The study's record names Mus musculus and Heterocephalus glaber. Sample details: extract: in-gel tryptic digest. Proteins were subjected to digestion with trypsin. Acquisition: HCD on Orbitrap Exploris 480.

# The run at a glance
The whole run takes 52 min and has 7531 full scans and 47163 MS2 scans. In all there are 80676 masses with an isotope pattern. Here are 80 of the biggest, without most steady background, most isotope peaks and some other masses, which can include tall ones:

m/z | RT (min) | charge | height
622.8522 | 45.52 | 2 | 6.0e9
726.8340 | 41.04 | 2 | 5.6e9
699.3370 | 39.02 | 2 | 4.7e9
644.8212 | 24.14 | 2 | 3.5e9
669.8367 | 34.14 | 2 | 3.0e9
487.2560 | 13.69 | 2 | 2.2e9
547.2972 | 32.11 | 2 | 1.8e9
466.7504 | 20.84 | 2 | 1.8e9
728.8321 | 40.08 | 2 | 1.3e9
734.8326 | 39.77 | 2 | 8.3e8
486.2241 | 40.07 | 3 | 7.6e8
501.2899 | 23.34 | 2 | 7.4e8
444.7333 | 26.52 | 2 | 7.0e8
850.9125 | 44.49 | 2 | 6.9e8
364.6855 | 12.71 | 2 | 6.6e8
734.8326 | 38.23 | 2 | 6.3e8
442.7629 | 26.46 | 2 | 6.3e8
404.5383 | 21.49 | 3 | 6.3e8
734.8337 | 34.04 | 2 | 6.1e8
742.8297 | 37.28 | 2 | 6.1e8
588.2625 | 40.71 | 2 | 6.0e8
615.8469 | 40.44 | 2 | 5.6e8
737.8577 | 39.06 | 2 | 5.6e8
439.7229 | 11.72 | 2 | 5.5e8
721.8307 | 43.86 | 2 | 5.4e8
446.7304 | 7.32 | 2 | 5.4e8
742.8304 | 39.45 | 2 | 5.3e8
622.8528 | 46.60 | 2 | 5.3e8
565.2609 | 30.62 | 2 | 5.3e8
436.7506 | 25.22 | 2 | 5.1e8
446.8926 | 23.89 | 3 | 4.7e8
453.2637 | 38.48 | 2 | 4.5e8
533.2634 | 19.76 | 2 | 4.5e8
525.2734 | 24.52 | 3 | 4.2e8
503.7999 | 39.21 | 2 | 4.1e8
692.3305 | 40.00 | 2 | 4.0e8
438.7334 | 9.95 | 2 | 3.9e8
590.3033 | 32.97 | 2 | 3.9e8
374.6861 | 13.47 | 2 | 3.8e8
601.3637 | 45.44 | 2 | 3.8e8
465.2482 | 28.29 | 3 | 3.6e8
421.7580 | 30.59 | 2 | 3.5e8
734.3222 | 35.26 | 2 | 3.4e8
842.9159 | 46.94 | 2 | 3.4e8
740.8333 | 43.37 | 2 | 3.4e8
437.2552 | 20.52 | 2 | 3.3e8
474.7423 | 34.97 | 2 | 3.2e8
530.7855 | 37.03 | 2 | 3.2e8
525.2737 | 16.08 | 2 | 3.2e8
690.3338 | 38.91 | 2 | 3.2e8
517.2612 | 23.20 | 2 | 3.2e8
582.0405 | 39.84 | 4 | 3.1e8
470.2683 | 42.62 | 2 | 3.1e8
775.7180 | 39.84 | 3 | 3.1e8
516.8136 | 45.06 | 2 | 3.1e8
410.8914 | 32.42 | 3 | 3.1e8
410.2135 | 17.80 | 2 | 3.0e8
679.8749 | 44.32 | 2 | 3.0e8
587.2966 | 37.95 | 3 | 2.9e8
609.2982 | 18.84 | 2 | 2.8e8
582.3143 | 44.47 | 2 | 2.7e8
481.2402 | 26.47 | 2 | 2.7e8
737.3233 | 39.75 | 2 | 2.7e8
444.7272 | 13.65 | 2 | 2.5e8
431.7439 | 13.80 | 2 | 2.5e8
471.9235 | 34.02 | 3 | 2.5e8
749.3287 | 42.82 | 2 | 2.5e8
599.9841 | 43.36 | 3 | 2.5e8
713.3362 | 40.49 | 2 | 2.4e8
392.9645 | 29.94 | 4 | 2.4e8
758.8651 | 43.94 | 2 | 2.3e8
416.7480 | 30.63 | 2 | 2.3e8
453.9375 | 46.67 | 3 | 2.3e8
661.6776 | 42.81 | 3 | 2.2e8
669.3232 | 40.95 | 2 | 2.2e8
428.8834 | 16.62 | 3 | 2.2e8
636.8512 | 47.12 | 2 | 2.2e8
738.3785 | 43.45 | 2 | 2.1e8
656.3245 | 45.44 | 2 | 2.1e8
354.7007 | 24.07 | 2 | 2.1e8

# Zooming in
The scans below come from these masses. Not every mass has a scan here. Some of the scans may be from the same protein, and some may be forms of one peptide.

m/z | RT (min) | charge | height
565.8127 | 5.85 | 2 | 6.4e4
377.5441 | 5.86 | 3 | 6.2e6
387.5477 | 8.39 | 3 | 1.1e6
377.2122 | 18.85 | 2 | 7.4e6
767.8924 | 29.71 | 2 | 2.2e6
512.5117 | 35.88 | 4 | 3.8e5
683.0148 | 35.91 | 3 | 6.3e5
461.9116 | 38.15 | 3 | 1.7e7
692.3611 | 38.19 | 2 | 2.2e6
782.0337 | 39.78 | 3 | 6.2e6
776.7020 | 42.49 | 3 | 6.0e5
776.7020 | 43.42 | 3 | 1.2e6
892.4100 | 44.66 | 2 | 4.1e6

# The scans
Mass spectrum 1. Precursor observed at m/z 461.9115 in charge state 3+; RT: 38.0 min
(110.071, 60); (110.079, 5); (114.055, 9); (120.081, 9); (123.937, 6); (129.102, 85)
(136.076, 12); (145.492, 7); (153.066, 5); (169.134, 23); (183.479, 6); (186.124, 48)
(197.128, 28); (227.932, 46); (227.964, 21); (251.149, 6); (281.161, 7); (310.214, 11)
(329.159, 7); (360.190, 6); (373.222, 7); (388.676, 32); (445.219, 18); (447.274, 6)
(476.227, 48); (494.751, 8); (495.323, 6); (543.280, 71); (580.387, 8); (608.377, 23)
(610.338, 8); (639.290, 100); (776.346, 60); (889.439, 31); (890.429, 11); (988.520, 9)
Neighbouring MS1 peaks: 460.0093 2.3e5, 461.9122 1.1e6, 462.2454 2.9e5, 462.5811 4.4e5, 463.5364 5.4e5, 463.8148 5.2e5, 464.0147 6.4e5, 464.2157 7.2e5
Peptide matches:
#1 NLGIPLGQDAEEK, 0.85
From: Mitochondrial adenyl nucleotide antiporter SLC25A24 (Slc25a24, G5BQU4, Heterocephalus glaber)
Identified fragments:
mz,ion
129.102,y1-H2O
776.346,y7
388.676,y7(2+)
889.439,y8
608.377,b6
445.219,y8(2+)
580.387,a6

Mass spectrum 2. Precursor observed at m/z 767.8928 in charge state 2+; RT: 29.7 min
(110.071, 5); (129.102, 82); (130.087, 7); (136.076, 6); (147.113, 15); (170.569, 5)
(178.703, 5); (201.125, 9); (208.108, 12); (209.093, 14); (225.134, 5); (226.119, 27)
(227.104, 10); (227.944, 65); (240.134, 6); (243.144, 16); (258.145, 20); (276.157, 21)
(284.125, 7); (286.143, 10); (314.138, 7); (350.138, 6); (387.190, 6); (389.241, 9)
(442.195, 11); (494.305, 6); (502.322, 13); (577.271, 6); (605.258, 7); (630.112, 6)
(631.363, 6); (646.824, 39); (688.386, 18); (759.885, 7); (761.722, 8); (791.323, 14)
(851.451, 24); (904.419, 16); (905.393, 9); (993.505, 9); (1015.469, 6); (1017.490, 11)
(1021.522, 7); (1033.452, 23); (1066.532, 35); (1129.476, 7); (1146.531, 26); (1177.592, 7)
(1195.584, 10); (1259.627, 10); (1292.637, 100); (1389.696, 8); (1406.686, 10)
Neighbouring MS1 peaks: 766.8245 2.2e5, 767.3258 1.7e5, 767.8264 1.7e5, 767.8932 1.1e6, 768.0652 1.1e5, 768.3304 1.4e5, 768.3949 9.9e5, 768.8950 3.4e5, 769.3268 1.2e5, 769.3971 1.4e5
Peptide matches:
#1 KNPESQYGELIEK, 0.99
From: UMP-CMP kinase (Cmpk1, A0AAX6QA06, Heterocephalus glaber)
Identified fragments:
mz,ion
1292.637,y11
129.102,y1-H2O
646.824,y11(2+)
1066.532,y9
226.119,b2-NH3
1146.531,b10
851.451,y7
1033.452,b9
276.157,y2
258.145,y2-H2O
688.386,y6
904.419,b8
243.144,b2
147.113,y1
209.093,int PE-H2O
502.322,y4
442.195,int PESQ
1406.686,y12
1259.627,b11
227.104,int PE
1195.584,y10
389.241,y3
130.087,y1-NH3
1177.592,y10-H2O
605.258,int PESQY
350.138,int YGE
136.076,immonium Y
631.363,y5
225.134,b2-H2O

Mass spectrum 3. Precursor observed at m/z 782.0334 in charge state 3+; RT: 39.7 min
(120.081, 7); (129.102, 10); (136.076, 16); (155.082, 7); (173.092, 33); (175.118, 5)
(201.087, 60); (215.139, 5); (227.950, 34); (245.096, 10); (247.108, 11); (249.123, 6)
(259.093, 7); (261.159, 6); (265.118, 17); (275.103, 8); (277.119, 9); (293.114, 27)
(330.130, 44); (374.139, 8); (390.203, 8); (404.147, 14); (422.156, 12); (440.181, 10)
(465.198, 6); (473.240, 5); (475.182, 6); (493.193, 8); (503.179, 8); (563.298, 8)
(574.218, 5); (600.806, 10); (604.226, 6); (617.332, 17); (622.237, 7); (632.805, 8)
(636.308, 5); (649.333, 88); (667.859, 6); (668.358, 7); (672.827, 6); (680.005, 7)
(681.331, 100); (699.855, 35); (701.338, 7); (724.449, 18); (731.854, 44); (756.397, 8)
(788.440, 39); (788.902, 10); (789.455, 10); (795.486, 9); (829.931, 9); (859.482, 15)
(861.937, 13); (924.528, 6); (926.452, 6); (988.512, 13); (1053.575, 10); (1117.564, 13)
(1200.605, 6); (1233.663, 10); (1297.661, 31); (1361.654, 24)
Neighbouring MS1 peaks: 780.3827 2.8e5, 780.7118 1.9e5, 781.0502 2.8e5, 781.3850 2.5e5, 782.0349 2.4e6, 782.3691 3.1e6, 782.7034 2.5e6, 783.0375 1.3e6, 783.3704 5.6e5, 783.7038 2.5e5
Peptide matches:
#1 AEEYEFLTPM(+15.99)EEAPKGM(+15.99)LAR, 0.99
From: Rho GDP-dissociation inhibitor 1 (Arhgdia, Q99PT1, Mus musculus)
Identified fragments:
mz,ion
681.331,y12(2+)
649.333,y12-CH4SO(2+)
201.087,b2
330.130,b3
731.854,y13(2+)
788.440,y7
699.855,y13-CH4SO(2+)
173.092,a2
1297.661,y12-CH4SO
293.114,int EY
1361.654,y12
724.449,y7-CH4SO
265.118,int EY-CO
136.076,immonium Y
859.482,y8
404.147,int EEY-H2O
1117.564,y10
861.937,y15(2+)
422.156,int EEY
440.181,int YEF
600.806,y11-CH4SO(2+)
245.096,int PM(+15.99)
1053.575,y10-CH4SO
829.931,y15-CH4SO(2+)
795.486,y8-CH4SO
277.119,int EF
390.203,int EFL
563.298,y5
275.103,int EY-H2O
493.193,b4
632.805,y11(2+)
374.139,int PM(+15.99)E
503.179,int PM(+15.99)EE
622.237,b5
120.081,immonium F
259.093,int EE
261.159,int FL
926.452,y16(2+)
924.528,y9-CH4SO
475.182,b4-H2O
1200.605,y11-CH4SO
249.123,int EF-CO
465.198,a4
604.226,b5-H2O
574.218,int PM(+15.99)EEA
215.139,int LT
175.118,y1

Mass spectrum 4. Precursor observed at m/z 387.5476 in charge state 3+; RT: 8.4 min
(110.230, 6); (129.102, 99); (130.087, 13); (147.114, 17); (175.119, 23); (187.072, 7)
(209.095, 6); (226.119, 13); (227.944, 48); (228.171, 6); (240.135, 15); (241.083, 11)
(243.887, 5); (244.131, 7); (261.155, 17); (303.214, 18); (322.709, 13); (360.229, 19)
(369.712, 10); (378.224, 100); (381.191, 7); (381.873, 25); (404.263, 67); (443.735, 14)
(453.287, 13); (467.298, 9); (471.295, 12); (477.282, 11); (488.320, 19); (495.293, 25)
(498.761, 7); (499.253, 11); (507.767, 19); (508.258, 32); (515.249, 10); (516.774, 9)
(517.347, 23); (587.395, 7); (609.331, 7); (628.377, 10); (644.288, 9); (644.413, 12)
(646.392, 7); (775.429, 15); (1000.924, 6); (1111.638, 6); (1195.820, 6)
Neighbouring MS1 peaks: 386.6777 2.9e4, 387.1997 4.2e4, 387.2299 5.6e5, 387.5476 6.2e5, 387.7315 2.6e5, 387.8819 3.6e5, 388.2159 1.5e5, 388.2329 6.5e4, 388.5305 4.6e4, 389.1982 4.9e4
Peptide matches:
#1 KQEEELTKR, 0.99
From: UBX domain-containing protein 4 (UBXN4, A0A0P6JCV8, Heterocephalus glaber)
Identified fragments:
mz,ion
404.263,y3
508.258,y8-NH3(2+)
381.873,precursor-NH3(3+)
175.119,y1
517.347,y4
507.767,y8-H2O(2+)
303.214,y2
240.135,b2-NH3
775.429,y6
443.735,y7-H2O(2+)
628.377,y5-H2O
515.249,b4
516.774,y8(2+)
644.288,b5
646.392,y5

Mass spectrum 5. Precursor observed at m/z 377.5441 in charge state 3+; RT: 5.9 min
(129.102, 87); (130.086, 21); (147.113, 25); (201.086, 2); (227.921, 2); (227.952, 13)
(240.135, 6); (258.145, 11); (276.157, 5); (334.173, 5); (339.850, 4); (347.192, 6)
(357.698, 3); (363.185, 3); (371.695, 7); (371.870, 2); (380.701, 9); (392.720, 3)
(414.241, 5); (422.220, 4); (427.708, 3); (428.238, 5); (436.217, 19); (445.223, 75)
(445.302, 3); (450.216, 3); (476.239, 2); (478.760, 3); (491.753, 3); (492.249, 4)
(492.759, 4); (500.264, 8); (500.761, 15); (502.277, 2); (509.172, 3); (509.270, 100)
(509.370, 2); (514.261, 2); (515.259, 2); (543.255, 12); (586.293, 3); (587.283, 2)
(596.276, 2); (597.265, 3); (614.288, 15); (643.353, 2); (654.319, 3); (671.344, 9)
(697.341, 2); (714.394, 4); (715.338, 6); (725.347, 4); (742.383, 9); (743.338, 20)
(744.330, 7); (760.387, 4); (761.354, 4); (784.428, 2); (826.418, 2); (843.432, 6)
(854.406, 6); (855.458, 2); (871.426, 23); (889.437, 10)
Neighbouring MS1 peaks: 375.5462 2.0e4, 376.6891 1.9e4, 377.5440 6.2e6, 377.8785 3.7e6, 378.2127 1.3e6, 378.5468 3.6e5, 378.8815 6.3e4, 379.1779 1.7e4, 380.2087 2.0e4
Peptide matches:
#1 LKERQEAEK, 0.99
From: U2 small nuclear ribonucleoprotein A (SNRPA1, A0A0P6K610, Heterocephalus glaber)
Identified fragments:
mz,ion
509.270,y8(2+)
129.102,y1-H2O
445.223,y7(2+)
147.113,y1
871.426,y7-H2O
130.086,y1-NH3
436.217,y7-H2O(2+)
500.761,y8-NH3(2+)
543.255,int ERQE
258.145,y2-H2O
889.437,y7
380.701,y6(2+)
742.383,y6-H2O
500.264,y8-H2O(2+)
371.695,y6-H2O(2+)
347.192,y3
276.157,y2
428.238,b7(2+)
339.850,y8(3+)
492.759,b8(2+)
392.720,b6(2+)
371.870,precursor-NH3(3+)
784.428,b6
476.239,y4
201.086,int EA

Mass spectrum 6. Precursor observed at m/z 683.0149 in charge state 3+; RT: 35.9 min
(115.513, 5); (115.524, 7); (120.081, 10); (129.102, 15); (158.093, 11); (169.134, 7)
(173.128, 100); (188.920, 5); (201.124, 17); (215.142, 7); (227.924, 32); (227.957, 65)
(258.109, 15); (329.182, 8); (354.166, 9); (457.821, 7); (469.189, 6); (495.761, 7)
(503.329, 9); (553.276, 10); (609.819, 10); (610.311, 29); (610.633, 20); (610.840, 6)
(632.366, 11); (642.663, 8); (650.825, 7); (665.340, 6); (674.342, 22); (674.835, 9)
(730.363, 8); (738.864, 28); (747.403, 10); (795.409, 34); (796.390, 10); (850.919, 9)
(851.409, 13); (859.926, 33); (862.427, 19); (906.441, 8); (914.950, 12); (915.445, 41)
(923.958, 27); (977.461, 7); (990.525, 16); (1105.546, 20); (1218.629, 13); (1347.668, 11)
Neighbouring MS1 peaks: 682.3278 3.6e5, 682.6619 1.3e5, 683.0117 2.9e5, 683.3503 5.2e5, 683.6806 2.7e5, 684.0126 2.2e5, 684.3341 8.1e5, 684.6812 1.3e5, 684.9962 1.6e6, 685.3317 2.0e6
Peptide matches:
#1 SIQEIQ(+0.98)ELDKDDESLRK, 0.99
From: Rho GDP-dissociation inhibitor 1 (Arhgdia, Q99PT1, Mus musculus)
Identified fragments:
mz,ion
173.128,a2
915.445,y15-NH3(2+)
795.409,y13(2+)
859.926,y14(2+)
738.864,y12(2+)
923.958,y15(2+)
674.342,y11(2+)
1105.546,y9
862.427,y7
201.124,b2
990.525,y8
258.109,int QE
129.102,y1-H2O
851.409,y14-NH3(2+)
1218.629,y10
914.950,y15-H2O(2+)
632.366,y5
1347.668,y11
553.276,y9(2+)
747.403,y6
609.819,y10(2+)
503.329,y4
850.919,y14-H2O(2+)
329.182,b3
730.363,y6-NH3
495.761,y8(2+)
650.825,b11(2+)
665.340,y11-H2O(2+)

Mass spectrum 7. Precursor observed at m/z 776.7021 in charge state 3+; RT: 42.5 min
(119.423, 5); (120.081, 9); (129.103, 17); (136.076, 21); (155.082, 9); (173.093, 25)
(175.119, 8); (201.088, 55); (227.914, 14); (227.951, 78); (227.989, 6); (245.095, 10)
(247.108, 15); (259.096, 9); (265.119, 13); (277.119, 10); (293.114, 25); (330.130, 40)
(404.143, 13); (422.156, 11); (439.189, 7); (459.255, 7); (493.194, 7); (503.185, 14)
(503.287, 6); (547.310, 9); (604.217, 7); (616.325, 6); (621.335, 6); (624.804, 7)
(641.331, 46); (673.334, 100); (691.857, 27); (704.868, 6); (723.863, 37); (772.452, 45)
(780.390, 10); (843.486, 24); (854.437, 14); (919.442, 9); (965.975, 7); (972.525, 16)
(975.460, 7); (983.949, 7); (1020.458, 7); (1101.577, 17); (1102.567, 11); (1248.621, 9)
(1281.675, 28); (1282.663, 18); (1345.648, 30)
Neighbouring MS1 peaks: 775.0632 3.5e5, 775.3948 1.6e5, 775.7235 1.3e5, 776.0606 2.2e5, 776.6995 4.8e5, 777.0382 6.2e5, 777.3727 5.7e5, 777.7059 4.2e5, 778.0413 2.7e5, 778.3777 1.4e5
Relative to scan 3, this peptide measures about 15.99 Da lighter. Recurring here: scan 3's b2, b3, b4 and y1. Moved by the same mass, divided by the ion's charge: scan 3's y5 to 547.310, y7 to 772.452, y8 to 843.486, y10 to 1101.577, y11(2+) to 624.804.
Peptide matches:
#1 AEEYEFLTPM(+15.99)EEAPKGMLAR, 0.99
From: Rho GDP-dissociation inhibitor 1 (Arhgdia, Q99PT1, Mus musculus)
Identified fragments:
mz,ion
673.334,y12(2+)
201.088,b2
641.331,y12-CH4SO(2+)
772.452,y7
330.130,b3
723.863,y13(2+)
1345.648,y12
691.857,y13-CH4SO(2+)
173.093,a2
293.114,int EY
843.486,y8
136.076,immonium Y
1101.577,y10
972.525,y9
503.185,int PM(+15.99)EE
265.119,int EY-CO
404.143,int EEY-H2O
422.156,int EEY
245.095,int PM(+15.99)
277.119,int EF
780.390,y14(2+)
120.081,immonium F
547.310,y5
1248.621,y11
175.119,y1
493.194,b4
604.217,b5-H2O
624.804,y11(2+)

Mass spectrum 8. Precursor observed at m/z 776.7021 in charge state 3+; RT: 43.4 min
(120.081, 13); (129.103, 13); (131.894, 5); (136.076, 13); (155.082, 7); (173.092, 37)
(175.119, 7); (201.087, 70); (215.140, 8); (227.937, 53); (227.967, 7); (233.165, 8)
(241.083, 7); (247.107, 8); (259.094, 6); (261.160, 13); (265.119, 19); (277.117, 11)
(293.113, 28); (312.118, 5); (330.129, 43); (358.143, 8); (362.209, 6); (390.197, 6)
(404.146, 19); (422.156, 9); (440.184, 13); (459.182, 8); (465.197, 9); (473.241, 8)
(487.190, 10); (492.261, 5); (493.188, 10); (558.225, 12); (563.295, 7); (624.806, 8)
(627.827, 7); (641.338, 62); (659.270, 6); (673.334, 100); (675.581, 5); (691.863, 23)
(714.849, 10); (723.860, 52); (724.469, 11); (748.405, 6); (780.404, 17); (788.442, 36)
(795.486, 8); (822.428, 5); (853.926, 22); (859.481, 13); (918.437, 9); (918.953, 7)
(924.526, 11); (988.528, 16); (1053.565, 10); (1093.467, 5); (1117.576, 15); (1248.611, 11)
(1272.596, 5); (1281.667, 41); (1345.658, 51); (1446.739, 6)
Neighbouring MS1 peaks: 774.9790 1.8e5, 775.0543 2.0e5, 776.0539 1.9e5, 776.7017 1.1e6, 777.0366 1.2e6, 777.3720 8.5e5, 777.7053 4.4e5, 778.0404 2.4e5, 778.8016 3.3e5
The same precursor as scan 7. A modification may sit on another residue here, which would move the fragments between the two sites. The peaks in common include scan 7's b4, y1, y11, y11(2+), y12, y12(2+), y13(2+) and y14(2+).
Peptide matches:
#1 AEEYEFLTPMEEAPKGM(+15.99)LAR, 0.99
From: Rho GDP-dissociation inhibitor 1 (Arhgdia, Q99PT1, Mus musculus)
Identified fragments:
mz,ion
673.334,y12(2+)
201.087,b2
641.338,y12-CH4SO(2+)
723.860,y13(2+)
1345.658,y12
330.129,b3
1281.667,y12-CH4SO
173.092,a2
788.442,y7
293.113,int EY
691.863,y13-CH4SO(2+)
853.926,y15(2+)
265.119,int EY-CO
404.146,int EEY-H2O
780.404,y14(2+)
988.528,y9
1117.576,y10
261.160,int FL
120.081,immonium F
440.184,int YEF
136.076,immonium Y
859.481,y8
558.225,int PMEEA
1248.611,y11
924.526,y9-CH4SO
277.117,int EF
714.849,y13-H2O(2+)
1053.565,y10-CH4SO
493.188,b4
422.156,int EEY
465.197,a4
918.437,y16(2+)
215.140,int LT
358.143,int PME
233.165,int FL-CO
795.486,y8-CH4SO
624.806,y11(2+)
563.295,y5
241.083,int EE-H2O
175.119,y1
259.094,int EE
362.209,int FLT
748.405,y14-CH4SO(2+)
312.118,b3-H2O

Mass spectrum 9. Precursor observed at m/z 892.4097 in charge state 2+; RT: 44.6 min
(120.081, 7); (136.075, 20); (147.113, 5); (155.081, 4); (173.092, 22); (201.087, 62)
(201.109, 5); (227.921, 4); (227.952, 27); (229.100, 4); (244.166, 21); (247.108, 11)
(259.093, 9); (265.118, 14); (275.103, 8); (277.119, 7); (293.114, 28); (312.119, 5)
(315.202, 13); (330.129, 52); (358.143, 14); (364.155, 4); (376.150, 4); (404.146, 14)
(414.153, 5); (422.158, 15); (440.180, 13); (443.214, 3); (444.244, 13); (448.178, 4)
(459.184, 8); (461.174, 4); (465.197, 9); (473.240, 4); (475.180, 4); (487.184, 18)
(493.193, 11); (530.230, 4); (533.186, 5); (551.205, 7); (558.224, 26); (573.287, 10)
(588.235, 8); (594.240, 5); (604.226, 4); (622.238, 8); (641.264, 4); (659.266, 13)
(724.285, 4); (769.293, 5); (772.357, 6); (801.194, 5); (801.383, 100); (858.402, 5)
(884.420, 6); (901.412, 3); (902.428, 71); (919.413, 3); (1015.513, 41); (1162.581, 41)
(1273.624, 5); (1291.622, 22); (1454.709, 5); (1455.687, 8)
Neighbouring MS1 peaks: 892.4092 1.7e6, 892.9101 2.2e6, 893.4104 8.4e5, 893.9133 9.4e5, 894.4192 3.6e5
Relative to scan 7, the neutral mass is about 544.28 Da lighter. Recurring here: scan 7's b2, b3 and b4. Shifted by that mass: scan 7's y12 to 801.383 (y7 here).
Peptide matches:
#1 AEEYEFLTPMEEAPK, 0.99
From: Rho GDP-dissociation inhibitor 1 (Arhgdia, Q99PT1, Mus musculus)
Identified fragments:
mz,ion
801.383,y7
902.428,y8
201.087,b2
330.129,b3
1015.513,y9
1162.581,y10
293.114,int EY
558.224,int PMEEA
1291.622,y11
173.092,a2
244.166,y2
136.075,immonium Y
487.184,int PMEE
422.158,int EEY
265.118,int EY-CO
404.146,int EEY-H2O
358.143,int PME
315.202,y3
440.180,int YEF
444.244,y4
493.193,b4
573.287,y5
259.093,int EE
465.197,a4
622.238,b5
275.103,int EY-H2O
120.081,immonium F
277.119,int EF
884.420,y8-H2O
147.113,y1
312.119,b3-H2O
1273.624,y11-H2O
594.240,a5
475.180,b4-H2O
604.226,b5-H2O
229.100,int PM

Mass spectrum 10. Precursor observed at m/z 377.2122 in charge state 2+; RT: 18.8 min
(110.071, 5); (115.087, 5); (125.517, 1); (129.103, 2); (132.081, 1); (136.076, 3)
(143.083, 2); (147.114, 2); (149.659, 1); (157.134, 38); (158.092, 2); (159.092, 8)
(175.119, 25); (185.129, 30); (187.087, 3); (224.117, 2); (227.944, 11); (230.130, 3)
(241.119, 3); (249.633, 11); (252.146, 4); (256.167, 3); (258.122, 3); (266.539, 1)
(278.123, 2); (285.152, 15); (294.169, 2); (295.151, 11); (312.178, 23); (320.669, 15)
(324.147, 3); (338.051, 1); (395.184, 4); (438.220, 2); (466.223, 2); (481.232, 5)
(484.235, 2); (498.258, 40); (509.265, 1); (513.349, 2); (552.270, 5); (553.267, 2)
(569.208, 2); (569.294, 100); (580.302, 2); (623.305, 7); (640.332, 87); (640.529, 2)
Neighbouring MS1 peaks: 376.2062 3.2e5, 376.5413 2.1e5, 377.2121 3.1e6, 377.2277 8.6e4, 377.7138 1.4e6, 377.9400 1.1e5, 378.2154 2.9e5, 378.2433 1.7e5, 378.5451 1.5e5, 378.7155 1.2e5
Peptide matches:
#1 ALATYSK, 0.45
#2 LAATYSK, 0.10
From: Transcriptional-regulating factor 1 (Trerf1, Q8BXJ2, Mus musculus), if the peptide is right
Identified fragments, assuming the first:
mz,ion
569.294,y5
498.258,y4
157.134,a2
185.129,b2
285.152,y5(2+)
249.633,y4(2+)
552.270,y5-NH3
481.232,y4-NH3
256.167,b3
136.076,immonium Y
241.119,y4-NH3(2+)
129.103,y1-H2O
147.114,y1

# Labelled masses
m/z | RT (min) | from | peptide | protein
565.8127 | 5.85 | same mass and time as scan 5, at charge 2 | LKERQEAEK | SNRPA1
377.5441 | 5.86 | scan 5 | LKERQEAEK | SNRPA1
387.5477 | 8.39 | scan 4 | KQEEELTKR | UBXN4
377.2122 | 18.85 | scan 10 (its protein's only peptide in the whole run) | ALATYSK (only a guess) | Trerf1, if the peptide is right (rests on one peptide)
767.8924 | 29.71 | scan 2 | KNPESQYGELIEK | Cmpk1
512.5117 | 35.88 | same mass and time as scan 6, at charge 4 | SIQEIQ(+0.98)ELDKDDESLRK | Arhgdia
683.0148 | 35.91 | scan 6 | SIQEIQ(+0.98)ELDKDDESLRK | Arhgdia
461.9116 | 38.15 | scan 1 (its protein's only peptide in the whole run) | NLGIPLGQDAEEK | Slc25a24 (rests on one peptide)
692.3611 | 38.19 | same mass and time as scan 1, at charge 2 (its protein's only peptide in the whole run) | NLGIPLGQDAEEK | Slc25a24 (rests on one peptide)
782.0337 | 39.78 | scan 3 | AEEYEFLTPM(+15.99)EEAPKGM(+15.99)LAR | Arhgdia
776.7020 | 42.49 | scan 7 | AEEYEFLTPM(+15.99)EEAPKGMLAR | Arhgdia
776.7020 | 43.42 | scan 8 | AEEYEFLTPMEEAPKGM(+15.99)LAR | Arhgdia
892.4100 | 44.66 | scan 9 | AEEYEFLTPMEEAPK | Arhgdia

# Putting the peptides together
- Scans 3, 6, 7, 8 and 9: 3 peptides of Rho GDP-dissociation inhibitor 1 (Arhgdia, Q99PT1, Mus musculus). These scans cover residues 34-50 and 153-172 of its 204 residues.